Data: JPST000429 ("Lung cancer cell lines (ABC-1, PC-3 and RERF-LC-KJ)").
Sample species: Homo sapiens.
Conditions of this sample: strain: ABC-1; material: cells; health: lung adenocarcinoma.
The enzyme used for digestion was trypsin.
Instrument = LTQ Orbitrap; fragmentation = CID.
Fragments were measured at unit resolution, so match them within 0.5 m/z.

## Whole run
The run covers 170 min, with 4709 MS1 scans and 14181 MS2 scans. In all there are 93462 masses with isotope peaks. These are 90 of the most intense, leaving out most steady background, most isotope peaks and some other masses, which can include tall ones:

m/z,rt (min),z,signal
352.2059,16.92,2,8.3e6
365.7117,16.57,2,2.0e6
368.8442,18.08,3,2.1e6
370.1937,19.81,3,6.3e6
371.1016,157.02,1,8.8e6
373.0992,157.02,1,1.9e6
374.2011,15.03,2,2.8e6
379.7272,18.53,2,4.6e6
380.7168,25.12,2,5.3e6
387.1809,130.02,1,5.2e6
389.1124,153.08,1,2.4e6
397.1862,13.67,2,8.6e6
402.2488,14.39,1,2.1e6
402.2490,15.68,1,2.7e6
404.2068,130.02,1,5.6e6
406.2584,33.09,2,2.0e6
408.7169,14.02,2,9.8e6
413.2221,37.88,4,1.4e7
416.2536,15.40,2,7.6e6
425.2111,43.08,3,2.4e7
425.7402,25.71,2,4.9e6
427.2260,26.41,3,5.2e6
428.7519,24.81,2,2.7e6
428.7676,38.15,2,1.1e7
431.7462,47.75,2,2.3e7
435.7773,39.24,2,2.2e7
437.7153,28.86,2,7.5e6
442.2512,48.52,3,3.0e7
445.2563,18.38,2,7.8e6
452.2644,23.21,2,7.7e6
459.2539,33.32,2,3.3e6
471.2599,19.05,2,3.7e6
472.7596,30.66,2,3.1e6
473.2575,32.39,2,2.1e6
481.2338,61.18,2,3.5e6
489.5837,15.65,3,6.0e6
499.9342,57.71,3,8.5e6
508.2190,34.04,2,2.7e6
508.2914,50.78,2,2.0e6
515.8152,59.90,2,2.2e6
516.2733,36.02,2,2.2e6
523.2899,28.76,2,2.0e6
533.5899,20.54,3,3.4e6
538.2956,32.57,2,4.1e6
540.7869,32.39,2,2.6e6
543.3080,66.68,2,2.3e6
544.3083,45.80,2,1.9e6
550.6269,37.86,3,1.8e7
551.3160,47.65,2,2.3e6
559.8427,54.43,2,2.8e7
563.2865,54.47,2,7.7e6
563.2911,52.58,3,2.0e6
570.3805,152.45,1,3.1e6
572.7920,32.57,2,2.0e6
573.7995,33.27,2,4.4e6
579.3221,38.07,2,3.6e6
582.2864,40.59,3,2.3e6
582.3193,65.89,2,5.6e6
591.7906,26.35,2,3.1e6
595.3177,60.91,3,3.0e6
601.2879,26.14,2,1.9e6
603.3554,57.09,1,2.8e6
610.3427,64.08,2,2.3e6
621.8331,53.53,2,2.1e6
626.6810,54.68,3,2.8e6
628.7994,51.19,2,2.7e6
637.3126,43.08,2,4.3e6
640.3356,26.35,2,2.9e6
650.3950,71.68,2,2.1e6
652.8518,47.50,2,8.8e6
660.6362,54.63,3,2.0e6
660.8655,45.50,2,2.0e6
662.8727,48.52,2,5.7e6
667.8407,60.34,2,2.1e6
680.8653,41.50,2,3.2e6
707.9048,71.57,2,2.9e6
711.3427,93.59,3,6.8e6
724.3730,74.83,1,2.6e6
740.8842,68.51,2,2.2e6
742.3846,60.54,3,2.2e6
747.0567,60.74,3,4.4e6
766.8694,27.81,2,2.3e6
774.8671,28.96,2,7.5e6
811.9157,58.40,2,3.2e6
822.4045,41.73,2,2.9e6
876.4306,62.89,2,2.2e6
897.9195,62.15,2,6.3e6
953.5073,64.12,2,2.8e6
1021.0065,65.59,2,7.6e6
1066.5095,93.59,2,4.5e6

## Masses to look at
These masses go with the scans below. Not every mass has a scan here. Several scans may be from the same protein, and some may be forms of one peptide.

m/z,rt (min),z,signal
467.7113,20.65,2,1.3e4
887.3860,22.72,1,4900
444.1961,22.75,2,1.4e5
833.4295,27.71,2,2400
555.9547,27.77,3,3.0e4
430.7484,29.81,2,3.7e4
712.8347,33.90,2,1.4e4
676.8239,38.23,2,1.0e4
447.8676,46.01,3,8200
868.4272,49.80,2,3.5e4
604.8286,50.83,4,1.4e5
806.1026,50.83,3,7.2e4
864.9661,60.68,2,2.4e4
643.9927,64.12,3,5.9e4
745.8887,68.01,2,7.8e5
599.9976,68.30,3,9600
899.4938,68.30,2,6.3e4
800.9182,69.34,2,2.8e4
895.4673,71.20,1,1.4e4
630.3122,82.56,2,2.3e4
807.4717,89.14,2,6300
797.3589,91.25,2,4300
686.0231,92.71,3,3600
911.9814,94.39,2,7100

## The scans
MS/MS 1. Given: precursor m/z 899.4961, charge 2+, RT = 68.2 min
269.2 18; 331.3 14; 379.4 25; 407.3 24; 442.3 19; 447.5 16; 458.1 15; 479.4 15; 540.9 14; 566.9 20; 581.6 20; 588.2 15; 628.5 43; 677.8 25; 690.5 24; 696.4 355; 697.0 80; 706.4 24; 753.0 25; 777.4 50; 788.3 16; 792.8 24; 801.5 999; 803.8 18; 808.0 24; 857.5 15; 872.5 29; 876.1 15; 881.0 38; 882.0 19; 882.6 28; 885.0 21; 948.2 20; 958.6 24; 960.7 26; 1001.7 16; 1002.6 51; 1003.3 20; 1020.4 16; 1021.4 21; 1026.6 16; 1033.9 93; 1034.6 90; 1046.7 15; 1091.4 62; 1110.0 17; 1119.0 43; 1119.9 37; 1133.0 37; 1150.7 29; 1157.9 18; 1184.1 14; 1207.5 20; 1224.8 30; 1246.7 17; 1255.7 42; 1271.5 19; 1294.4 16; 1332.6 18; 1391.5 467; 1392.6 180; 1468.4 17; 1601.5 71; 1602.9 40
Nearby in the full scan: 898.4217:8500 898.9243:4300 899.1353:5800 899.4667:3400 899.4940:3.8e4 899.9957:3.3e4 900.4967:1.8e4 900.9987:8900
Peaks accounted for:
706.4: y6
1021.4: y9
1150.7: y10
1207.5: y11
1391.5: y13
696.4: y13++
753.0: y14++
801.5: y15++
407.3: b4
777.4: b8
1255.7: b12
379.4: a4
1392.6: y13 iso1
Proposed sequence: PVPLPSGEEGEYVLALK
Est. probability: 0.99
From: DNA-directed RNA polymerase III subunit RPC7-like (POLR3GL, Q9BT43)

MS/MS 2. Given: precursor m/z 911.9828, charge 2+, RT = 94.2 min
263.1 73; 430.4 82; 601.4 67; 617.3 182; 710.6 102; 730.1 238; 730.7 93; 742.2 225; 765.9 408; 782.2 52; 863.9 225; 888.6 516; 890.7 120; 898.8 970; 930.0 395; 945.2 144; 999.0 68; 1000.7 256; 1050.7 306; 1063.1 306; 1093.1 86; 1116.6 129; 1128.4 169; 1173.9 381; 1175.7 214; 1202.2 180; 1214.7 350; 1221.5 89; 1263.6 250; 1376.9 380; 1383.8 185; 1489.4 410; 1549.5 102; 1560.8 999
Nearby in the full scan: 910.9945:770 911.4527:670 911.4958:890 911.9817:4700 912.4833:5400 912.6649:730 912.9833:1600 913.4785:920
Peaks accounted for:
263.1: y2
617.3: y6
730.1: y7
1202.2: y11
1093.1: b9
1263.6: b11
1489.4: b13
1560.8: b14
Proposed sequence: YC[+71.0371]IGLNETQLGIIAPF
Est. probability: 0.90
From: Enoyl-CoA delta isomerase 1, mitochondrial (ECI1, P42126)

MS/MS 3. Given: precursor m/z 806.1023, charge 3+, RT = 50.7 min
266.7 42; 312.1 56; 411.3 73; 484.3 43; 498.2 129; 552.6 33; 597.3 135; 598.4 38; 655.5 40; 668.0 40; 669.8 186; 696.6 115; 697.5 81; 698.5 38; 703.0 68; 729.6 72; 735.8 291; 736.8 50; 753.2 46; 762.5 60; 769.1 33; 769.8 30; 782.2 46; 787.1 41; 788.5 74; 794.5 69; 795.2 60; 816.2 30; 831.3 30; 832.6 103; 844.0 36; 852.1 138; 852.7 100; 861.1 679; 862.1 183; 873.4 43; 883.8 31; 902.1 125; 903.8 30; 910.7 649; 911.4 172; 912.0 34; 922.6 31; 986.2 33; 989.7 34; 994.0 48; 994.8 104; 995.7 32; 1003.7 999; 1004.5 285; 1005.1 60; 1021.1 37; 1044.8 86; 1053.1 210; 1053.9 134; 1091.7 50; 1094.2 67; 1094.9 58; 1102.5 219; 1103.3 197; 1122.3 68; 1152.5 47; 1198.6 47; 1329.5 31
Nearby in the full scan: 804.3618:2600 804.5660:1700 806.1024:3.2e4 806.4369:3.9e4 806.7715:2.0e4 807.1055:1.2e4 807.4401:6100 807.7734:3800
Peaks accounted for:
668.0: y13++
832.6: y16++
861.1: y17++
910.7: y18++
1053.1: y20++
1102.5: y21++
735.8: y21+++
312.1: b3
411.3: b4
597.3: b5
696.6: b6
852.1: y17-H2O++
994.8: y19-H2O++ or y19-NH3++
1003.7: y19++ or y10
598.4: b5 iso1
Proposed sequence: IVVVWVGTNNHGHTAEQVTGGIK
Est. probability: 0.99
From: Platelet-activating factor acetylhydrolase IB subunit alpha1 (PAFAH1B3, Q15102)

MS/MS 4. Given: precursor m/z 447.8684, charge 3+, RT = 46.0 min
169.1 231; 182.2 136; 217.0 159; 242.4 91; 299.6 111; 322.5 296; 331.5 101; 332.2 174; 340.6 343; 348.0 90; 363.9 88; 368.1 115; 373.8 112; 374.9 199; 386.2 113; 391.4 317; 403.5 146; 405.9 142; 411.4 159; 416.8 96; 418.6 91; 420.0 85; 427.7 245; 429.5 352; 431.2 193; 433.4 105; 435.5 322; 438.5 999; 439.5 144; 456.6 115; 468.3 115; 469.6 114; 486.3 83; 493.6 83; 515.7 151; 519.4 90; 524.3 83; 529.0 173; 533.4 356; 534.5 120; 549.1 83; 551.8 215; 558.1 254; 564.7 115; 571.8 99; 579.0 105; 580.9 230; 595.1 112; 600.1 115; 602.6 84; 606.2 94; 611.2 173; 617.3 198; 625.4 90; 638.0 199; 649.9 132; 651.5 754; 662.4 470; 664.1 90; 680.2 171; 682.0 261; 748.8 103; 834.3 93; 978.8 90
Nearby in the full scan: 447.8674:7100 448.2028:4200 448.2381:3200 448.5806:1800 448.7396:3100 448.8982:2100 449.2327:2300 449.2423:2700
Peaks accounted for:
182.2: y1
340.6: y5++
662.4: b5
524.3: b8++
580.9: b9++
533.4: y4 or b4
Proposed sequence: C[+71.0371]KDDEFTHLY
Est. probability: 0.55
Other possibilities: another sequence or form, 0.45
From: Calreticulin (CALR, P27797), if the peptide is right

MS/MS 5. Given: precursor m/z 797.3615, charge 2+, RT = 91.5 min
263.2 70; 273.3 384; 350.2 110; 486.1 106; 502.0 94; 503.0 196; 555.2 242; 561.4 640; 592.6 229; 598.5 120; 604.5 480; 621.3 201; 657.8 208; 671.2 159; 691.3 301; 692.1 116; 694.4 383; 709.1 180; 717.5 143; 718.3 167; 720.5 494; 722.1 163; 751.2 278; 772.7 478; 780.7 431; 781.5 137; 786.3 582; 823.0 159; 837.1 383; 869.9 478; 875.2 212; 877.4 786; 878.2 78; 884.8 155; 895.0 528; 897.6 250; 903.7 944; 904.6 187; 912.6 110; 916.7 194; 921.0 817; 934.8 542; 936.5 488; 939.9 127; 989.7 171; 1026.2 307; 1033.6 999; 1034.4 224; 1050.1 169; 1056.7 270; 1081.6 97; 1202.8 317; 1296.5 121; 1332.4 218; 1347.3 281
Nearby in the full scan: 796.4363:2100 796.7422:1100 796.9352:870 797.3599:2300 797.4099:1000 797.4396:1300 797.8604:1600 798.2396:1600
Peaks accounted for:
263.2: y2
691.3: y6
877.4: y8
604.5: b5
717.5: b6
903.7: b8
1202.8: b11
692.1: y6 iso1
878.2: y8 iso1
904.6: b8 iso1
Proposed sequence: MDIPFLGEMPAEPM(+15.99)
Est. probability: 0.65
Other possibilities: MDIPFLGEM(+15.99)PAEPM, 0.30
From: NAD(P)H-hydrate epimerase (NAXE, Q8NCW5)

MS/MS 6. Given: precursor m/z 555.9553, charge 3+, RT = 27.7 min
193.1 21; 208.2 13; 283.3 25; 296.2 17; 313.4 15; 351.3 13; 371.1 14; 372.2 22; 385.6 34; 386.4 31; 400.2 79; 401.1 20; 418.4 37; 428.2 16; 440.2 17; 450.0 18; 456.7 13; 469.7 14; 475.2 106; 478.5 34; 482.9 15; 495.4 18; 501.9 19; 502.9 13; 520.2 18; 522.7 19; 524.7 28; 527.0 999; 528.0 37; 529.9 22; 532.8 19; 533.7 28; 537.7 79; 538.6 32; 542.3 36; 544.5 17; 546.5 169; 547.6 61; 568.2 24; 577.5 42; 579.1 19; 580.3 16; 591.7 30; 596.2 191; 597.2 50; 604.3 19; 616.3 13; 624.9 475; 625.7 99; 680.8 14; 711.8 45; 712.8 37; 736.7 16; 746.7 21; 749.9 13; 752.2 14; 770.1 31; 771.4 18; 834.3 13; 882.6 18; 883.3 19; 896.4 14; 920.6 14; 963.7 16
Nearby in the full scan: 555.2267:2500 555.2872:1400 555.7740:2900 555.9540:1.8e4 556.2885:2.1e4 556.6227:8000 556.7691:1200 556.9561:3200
Peaks accounted for:
478.5: y10++
527.0: y11++
624.9: y13++
475.2: y14+++
418.4: b3
746.7: b15++
400.2: b3-H2O
596.2: b5-H2O
401.1: b3-H2O iso1
597.2: b5-H2O iso1
Proposed sequence: ENC[+71.0371]PVPGKPGEAVAAR
Est. probability: 0.90
From: Thymidine kinase, cytosolic (TK1, P04183)

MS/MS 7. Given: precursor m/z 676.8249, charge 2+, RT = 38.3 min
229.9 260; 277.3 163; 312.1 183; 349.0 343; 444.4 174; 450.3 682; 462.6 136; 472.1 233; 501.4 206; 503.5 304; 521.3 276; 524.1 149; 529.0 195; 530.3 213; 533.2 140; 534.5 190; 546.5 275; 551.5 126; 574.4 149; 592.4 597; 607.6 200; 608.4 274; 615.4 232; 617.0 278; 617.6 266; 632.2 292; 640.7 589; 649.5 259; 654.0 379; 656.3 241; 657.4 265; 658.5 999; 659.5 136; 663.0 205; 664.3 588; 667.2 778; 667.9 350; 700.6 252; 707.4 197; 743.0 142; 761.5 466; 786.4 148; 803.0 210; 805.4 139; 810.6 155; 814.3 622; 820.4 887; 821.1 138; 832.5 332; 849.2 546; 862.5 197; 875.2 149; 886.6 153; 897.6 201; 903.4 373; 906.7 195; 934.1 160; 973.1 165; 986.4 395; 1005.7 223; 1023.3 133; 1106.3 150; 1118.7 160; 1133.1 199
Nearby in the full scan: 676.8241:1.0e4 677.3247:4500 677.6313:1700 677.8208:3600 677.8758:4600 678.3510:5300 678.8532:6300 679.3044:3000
Peaks accounted for:
349.0: y2
450.3: y3
521.3: y4
592.4: y5
820.4: y7
533.2: b6
761.5: b8
832.5: b9
903.4: b10
574.4: y5-H2O
444.4: b5-H2O
667.9: prec-H2O++
Proposed sequence: AATMSAVEAATC[+71.0371]R
Est. probability: 0.90
From: Pyrroline-5-carboxylate reductase 3 (PYCR3, Q53H96)

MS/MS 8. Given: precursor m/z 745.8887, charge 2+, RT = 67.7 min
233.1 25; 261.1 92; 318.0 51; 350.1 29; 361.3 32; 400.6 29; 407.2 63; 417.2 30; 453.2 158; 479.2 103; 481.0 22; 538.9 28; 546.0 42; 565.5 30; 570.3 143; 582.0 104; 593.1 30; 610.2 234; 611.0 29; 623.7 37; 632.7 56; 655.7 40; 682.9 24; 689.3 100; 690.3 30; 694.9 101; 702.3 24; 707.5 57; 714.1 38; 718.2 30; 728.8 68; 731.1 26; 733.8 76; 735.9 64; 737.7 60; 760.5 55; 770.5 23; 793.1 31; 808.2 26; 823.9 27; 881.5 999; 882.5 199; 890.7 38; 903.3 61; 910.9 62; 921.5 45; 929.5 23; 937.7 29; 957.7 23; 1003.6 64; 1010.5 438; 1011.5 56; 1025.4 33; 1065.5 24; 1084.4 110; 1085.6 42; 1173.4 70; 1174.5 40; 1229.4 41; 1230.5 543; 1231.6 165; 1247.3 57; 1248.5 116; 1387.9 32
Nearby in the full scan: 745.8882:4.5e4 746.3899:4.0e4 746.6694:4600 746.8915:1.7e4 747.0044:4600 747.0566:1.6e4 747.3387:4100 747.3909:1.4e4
Peaks accounted for:
407.2: y3
570.3: y4
881.5: y7
1010.5: y8
1230.5: y10
261.1: b2
318.0: b3
481.0: b4
610.2: b5
808.2: b7
921.5: b8
1084.4: b9
1229.4: b10-H2O
233.1: a2
453.2: a4
582.0: a5
689.3: b6-H2O or y11++
882.5: y7 iso1
1011.5: y8 iso1
1085.6: b9 iso1
1231.6: y10 iso1
Proposed sequence: LFGYEPTIYYPK
Est. probability: 0.99
From: NAD(P)H-hydrate epimerase (NAXE, Q8NCW5)

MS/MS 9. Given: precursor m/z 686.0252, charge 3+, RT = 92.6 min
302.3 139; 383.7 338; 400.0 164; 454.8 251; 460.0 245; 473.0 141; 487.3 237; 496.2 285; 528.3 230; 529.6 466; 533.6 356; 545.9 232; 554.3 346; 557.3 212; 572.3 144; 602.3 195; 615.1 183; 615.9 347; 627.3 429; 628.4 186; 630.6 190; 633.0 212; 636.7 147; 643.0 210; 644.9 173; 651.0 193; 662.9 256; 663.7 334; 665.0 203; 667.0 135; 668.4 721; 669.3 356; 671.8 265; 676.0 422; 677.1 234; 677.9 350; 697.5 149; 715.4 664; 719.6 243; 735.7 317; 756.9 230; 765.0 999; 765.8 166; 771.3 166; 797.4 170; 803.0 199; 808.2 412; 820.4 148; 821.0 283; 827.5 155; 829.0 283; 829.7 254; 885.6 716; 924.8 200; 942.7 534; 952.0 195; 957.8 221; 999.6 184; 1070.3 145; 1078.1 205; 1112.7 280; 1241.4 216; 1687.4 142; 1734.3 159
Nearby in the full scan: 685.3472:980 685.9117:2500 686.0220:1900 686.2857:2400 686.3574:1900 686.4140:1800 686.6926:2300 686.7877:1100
Peaks accounted for:
528.3: y4
627.3: y5
827.5: y7
942.7: y8
999.6: y9
1112.7: y10
630.6: y11++
797.4: b7
473.0: b8++
529.6: b9++
715.4: b13++
765.0: b14++
829.0: b15++
885.6: b16++
628.4: y5 iso1
Proposed sequence: DKEPEVVFIGDSLVQLMH
Est. probability: 0.99
From: Platelet-activating factor acetylhydrolase IB subunit alpha1 (PAFAH1B3, Q15102)

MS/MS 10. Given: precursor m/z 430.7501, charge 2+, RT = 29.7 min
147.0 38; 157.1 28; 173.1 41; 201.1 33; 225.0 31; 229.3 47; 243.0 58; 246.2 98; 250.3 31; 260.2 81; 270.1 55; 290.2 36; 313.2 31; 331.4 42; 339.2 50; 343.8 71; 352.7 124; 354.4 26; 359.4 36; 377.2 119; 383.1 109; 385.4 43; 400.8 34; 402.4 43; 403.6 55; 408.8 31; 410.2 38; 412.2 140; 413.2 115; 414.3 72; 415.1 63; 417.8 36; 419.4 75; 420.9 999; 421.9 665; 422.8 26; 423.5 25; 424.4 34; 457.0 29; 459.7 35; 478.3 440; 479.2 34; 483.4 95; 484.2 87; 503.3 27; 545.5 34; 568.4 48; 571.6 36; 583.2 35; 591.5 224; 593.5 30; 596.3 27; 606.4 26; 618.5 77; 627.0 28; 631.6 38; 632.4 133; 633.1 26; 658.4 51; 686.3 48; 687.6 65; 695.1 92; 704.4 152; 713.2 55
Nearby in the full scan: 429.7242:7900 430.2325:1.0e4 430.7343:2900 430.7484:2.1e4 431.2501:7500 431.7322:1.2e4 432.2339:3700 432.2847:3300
Peaks accounted for:
290.2: y2
377.2: y3
478.3: y4
591.5: y5
704.4: y6
352.7: y6++
270.1: b3
383.1: b4
479.2: y4 iso1
Proposed sequence: GVILTSDR
Est. probability: 0.99
From: Enoyl-CoA delta isomerase 1, mitochondrial (ECI1, P42126)

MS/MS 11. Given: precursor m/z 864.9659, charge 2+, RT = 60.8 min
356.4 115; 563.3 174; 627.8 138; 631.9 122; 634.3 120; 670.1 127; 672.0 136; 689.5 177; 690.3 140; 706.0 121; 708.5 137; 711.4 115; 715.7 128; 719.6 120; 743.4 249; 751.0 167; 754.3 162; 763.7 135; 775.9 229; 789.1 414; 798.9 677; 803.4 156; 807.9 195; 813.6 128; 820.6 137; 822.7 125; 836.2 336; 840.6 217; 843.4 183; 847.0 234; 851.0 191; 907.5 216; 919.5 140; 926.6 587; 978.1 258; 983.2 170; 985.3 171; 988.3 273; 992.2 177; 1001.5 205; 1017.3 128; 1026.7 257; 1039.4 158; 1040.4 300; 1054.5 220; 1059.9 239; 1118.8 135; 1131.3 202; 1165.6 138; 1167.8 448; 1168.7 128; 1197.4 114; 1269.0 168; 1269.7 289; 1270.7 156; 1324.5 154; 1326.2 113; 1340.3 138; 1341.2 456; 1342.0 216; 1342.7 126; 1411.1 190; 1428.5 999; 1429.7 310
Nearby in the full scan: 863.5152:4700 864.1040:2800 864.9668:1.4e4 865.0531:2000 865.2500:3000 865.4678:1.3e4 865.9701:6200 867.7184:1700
Peaks accounted for:
803.4: y7
1269.7: y11
813.6: b7
926.6: b8
1167.8: b10
798.9: b14++
1168.7: b10 iso1
1270.7: y11 iso1
Proposed sequence: KLFAPQQILQC[+71.0371]SPAN
Est. probability: 0.90
From: Thymidine kinase, cytosolic (TK1, P04183)

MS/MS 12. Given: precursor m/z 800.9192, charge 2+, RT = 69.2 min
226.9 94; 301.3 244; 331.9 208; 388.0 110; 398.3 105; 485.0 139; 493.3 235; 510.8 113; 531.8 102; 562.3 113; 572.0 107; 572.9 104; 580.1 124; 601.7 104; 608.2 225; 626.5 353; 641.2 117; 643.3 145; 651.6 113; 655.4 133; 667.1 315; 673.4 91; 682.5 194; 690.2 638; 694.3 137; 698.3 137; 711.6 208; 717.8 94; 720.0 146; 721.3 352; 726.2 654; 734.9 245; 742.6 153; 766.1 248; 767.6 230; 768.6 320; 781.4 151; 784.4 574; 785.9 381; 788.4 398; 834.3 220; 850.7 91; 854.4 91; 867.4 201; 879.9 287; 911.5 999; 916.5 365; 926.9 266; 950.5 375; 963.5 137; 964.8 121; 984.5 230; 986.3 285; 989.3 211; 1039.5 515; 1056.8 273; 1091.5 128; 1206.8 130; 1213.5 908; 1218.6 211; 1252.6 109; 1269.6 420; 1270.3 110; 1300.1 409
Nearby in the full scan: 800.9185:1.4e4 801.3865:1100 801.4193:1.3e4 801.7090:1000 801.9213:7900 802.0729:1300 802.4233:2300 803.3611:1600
Peaks accounted for:
301.3: y3
388.0: y4
562.3: y5
690.2: y6
916.5: y8
1269.6: y11
331.9: b3
911.5: b8
1039.5: b9
1213.5: b10
1252.6: y11-NH3
781.4: b7-NH3
Proposed sequence: LFAPQQILQC[+71.0371]SPAN
Est. probability: 0.90
From: Thymidine kinase, cytosolic (TK1, P04183)

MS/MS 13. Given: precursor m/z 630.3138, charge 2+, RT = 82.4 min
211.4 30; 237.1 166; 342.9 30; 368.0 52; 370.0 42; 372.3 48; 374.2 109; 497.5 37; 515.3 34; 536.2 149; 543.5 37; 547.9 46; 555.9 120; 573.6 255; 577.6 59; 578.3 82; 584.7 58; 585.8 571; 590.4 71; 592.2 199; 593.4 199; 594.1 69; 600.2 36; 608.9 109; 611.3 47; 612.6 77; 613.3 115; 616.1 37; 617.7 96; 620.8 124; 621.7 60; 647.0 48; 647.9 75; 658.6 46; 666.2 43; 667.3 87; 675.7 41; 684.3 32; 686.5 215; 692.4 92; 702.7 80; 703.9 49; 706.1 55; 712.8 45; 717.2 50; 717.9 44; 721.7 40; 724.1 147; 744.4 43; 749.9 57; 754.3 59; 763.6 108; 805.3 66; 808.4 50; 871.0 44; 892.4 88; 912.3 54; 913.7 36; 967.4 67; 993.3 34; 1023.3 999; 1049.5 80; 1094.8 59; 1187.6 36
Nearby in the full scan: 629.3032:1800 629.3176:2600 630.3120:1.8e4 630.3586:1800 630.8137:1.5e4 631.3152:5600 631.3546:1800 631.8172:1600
Peaks accounted for:
237.1: y2
667.3: y6
724.1: y7
892.4: y9
368.0: b3
536.2: b5
593.4: b6
1023.3: b10
Proposed sequence: FYGPAGPYGIFA
Est. probability: 0.55
Other possibilities: another sequence or form, 0.45
From: Membrane-associated progesterone receptor component 2 (PGRMC2, O15173), if the peptide is right

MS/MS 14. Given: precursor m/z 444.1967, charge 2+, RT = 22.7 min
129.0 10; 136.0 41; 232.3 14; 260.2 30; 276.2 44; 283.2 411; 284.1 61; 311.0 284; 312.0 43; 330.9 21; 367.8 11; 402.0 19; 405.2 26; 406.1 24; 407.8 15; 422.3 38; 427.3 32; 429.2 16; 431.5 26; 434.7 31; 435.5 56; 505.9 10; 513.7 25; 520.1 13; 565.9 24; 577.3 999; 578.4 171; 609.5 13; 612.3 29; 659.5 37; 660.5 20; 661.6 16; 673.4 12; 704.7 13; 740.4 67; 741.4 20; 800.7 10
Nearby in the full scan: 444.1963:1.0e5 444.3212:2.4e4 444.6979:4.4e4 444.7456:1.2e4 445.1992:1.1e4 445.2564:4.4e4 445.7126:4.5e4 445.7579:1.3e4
Peaks accounted for:
276.2: y2
405.2: y3
577.3: y5
740.4: y6
311.0: b2
612.3: b5
283.2: a2
136.0: imm(Y)
578.4: y5 iso1
Proposed sequence: FYGDEEK
Est. probability: 0.99
From: Calreticulin (CALR, P27797)

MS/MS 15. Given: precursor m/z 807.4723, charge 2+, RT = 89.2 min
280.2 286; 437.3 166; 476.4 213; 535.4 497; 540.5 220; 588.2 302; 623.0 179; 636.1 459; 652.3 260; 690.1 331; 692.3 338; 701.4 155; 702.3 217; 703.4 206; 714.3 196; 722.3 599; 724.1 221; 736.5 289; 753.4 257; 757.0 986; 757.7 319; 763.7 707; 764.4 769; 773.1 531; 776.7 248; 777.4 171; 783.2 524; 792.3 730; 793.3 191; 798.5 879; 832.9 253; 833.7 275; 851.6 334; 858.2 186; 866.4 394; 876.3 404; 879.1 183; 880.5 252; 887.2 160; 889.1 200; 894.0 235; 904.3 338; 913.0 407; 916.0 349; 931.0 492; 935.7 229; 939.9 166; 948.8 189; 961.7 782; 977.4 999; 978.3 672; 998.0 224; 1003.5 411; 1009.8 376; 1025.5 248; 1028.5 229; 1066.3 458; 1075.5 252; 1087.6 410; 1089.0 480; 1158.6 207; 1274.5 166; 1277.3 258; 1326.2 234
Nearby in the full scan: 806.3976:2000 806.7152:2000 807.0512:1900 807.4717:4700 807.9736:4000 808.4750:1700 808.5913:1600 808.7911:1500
Peaks accounted for:
476.4: y4
736.5: y6
833.7: y7
961.7: y8
540.5: b6
1025.5: b10
798.5: prec-H2O++
Proposed sequence: NAAVALLQPFLEVTK
Est. probability: 0.45
Other possibilities: another sequence or form, 0.55
From: L-xylulose reductase (DCXR, Q7Z4W1), if the peptide is right

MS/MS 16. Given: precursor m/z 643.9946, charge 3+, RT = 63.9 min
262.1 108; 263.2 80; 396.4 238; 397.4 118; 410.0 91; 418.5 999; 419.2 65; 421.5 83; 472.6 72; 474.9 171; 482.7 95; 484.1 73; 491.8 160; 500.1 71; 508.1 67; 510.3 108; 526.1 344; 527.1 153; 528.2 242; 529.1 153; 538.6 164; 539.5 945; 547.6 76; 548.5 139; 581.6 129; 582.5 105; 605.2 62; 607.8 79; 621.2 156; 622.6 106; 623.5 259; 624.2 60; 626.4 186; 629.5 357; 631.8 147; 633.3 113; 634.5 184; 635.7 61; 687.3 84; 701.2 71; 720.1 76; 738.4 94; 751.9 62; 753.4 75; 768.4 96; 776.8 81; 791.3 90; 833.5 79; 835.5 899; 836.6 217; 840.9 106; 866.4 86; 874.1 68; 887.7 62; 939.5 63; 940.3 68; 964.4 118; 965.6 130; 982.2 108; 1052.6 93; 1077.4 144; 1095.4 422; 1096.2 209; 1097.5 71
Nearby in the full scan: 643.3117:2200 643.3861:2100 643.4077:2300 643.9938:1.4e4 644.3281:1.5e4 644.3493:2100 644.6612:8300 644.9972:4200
Peaks accounted for: none made
Proposed sequence: unknown

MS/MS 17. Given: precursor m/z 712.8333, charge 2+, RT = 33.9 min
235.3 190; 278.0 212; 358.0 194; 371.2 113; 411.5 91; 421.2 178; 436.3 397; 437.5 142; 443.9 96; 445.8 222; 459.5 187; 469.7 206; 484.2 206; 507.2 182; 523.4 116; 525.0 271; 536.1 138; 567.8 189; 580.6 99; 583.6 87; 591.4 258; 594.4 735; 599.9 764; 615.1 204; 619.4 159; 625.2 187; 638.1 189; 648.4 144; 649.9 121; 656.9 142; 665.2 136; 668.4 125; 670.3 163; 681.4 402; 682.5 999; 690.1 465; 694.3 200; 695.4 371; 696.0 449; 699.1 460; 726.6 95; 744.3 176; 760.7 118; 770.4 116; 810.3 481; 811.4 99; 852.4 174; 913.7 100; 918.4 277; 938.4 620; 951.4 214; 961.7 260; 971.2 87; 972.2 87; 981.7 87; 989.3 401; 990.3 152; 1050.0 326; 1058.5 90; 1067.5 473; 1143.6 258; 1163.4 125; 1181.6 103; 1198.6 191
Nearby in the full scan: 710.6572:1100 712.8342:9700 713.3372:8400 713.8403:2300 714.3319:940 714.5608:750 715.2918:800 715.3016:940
Peaks accounted for:
436.3: y3
507.2: y4
594.4: y5
681.4: y6
810.3: y7
938.4: y8
469.7: y8++
1067.5: y9
1198.6: y10
599.9: y10++
615.1: b5
744.3: b6
918.4: b8
989.3: b9
1163.4: b10
811.4: y7 iso1
990.3: b9 iso1
Proposed sequence: LLMEQESSAC[+71.0371]SR
Est. probability: 0.90
From: Peroxisomal membrane protein 11B (PEX11B, O96011)

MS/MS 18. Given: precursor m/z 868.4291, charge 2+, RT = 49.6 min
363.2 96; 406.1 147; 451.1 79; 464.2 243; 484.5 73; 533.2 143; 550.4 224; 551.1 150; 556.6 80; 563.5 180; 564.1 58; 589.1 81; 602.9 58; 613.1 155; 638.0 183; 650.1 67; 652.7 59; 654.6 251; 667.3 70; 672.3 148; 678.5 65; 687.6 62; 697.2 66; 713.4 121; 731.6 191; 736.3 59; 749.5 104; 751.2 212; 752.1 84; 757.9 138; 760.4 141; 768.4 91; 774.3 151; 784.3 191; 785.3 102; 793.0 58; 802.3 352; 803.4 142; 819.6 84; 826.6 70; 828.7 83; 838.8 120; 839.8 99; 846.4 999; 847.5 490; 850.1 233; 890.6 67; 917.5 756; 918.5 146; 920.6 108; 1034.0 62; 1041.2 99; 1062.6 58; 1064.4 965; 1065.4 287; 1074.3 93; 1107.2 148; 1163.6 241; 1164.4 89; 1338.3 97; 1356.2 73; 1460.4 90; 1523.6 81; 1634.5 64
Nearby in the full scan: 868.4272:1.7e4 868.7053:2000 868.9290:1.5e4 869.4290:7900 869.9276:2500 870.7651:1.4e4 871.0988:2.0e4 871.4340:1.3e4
Peaks accounted for:
363.2: y3
464.2: y4
678.5: y6
846.4: y8
917.5: y9
1064.4: y10
533.2: y10++
1163.6: y11
672.3: b6
890.6: b8
774.3: y14-H2O++
802.3: b7-NH3
803.4: b7-NH3 iso1
847.5: y8 iso1
918.5: y9 iso1
1065.4: y10 iso1
1164.4: y11 iso1
Proposed sequence: LGNNC[+71.0371]VFAPADVTSEK
Est. probability: 0.90
From: 3-hydroxyacyl-CoA dehydrogenase type-2 (HSD17B10, Q99714)

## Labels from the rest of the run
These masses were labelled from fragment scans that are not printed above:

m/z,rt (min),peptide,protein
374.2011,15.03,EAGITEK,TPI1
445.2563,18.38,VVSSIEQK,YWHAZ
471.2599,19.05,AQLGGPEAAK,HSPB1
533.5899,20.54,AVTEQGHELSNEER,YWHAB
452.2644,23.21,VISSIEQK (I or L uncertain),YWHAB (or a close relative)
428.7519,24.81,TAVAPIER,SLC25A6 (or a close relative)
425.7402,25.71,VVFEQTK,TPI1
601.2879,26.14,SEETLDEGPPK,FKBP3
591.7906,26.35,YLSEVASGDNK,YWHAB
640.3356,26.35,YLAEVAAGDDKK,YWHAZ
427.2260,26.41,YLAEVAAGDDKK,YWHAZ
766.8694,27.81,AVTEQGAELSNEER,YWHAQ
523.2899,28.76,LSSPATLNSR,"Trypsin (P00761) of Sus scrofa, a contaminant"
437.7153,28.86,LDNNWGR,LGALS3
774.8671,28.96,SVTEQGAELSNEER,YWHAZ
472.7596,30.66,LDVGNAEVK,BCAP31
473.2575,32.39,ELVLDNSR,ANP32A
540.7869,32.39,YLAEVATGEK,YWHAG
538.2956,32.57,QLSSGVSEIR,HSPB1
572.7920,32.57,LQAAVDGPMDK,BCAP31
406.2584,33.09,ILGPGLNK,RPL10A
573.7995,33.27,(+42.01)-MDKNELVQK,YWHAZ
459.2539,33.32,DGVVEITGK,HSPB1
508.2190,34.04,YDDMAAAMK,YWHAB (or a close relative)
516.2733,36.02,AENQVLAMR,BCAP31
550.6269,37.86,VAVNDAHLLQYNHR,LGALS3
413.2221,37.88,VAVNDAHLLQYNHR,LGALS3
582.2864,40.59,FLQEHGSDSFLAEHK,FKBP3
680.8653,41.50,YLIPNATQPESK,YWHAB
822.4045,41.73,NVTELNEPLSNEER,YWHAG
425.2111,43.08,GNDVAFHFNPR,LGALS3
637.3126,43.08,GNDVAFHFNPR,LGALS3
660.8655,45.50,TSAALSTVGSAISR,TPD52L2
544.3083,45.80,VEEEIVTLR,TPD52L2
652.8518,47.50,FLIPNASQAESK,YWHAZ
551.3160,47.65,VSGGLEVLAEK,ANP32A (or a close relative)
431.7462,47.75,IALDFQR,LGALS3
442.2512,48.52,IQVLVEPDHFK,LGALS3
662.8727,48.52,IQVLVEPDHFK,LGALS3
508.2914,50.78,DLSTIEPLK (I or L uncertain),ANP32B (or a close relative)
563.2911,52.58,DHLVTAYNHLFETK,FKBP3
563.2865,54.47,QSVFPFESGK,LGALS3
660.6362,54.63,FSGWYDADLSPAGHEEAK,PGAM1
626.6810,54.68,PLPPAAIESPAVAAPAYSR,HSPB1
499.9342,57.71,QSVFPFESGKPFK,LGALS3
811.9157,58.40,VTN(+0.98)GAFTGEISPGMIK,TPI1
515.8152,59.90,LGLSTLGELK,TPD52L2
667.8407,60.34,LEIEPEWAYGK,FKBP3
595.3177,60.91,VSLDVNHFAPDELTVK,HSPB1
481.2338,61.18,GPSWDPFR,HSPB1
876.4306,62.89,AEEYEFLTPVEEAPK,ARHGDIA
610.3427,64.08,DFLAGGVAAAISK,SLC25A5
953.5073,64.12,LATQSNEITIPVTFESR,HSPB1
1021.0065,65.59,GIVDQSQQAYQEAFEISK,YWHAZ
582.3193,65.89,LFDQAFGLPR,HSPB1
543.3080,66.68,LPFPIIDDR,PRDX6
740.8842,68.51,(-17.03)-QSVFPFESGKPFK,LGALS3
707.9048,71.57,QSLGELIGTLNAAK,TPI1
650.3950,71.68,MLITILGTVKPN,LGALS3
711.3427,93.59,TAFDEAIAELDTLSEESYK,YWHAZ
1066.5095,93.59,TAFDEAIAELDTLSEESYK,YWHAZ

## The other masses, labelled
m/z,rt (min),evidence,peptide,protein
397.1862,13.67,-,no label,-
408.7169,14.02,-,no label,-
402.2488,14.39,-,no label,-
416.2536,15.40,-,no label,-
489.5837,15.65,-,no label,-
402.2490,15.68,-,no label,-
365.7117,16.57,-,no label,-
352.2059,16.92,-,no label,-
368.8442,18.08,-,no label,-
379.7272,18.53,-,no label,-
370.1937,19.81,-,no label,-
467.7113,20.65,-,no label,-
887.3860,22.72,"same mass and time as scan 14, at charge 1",FYGDEEK,CALR
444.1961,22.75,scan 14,FYGDEEK,CALR
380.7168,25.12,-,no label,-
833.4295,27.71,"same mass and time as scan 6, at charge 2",ENC[+71.0371]PVPGKPGEAVAAR,TK1
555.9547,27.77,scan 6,ENC[+71.0371]PVPGKPGEAVAAR,TK1
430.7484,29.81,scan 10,GVILTSDR,ECI1
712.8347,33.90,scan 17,LLMEQESSAC[+71.0371]SR,PEX11B
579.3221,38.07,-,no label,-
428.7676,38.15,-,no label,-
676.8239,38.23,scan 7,AATMSAVEAATC[+71.0371]R,PYCR3
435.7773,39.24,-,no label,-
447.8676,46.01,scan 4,C[+71.0371]KDDEFTHLY (uncertain),"CALR, if the peptide is right"
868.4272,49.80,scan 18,LGNNC[+71.0371]VFAPADVTSEK,HSD17B10
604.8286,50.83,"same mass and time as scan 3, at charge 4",IVVVWVGTNNHGHTAEQVTGGIK,PAFAH1B3
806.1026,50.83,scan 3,IVVVWVGTNNHGHTAEQVTGGIK,PAFAH1B3
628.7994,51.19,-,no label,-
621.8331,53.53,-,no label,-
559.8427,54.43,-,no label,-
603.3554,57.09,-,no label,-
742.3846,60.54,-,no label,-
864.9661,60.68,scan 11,KLFAPQQILQC[+71.0371]SPAN,TK1
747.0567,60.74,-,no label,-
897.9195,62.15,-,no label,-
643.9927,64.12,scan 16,no label,-
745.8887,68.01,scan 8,LFGYEPTIYYPK,NAXE
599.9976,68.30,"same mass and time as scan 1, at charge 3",PVPLPSGEEGEYVLALK,POLR3GL
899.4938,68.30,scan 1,PVPLPSGEEGEYVLALK,POLR3GL
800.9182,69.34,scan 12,LFAPQQILQC[+71.0371]SPAN,TK1
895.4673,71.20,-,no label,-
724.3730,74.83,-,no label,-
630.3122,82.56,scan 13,FYGPAGPYGIFA (uncertain),"PGRMC2, if the peptide is right"
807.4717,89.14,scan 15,NAAVALLQPFLEVTK (only a guess),"DCXR, if the peptide is right"
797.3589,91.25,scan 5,MDIPFLGEMPAEPM(+15.99) (site uncertain),NAXE
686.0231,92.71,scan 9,DKEPEVVFIGDSLVQLMH,PAFAH1B3
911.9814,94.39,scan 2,YC[+71.0371]IGLNETQLGIIAPF,ECI1
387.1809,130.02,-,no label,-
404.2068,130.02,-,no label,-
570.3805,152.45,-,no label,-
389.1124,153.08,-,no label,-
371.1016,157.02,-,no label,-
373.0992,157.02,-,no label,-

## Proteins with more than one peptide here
- Scans 2 and 10: 2 peptides of Enoyl-CoA delta isomerase 1, mitochondrial (ECI1, P42126). These scans cover residues 93-100 and 172-187 of its 302 residues.
- Scans 3 and 9: 2 peptides of Platelet-activating factor acetylhydrolase IB subunit alpha1 (PAFAH1B3, Q15102). These scans cover residues 36-53 and 96-118 of its 231 residues.
- Scans 5 and 8: 2 peptides of NAD(P)H-hydrate epimerase (NAXE, Q8NCW5). These scans cover residues 133-144 and 161-174 of its 288 residues.
- Scans 6, 11 and 12: 3 peptides of Thymidine kinase, cytosolic (TK1, P04183). These scans cover residues 204-234 of its 234 residues.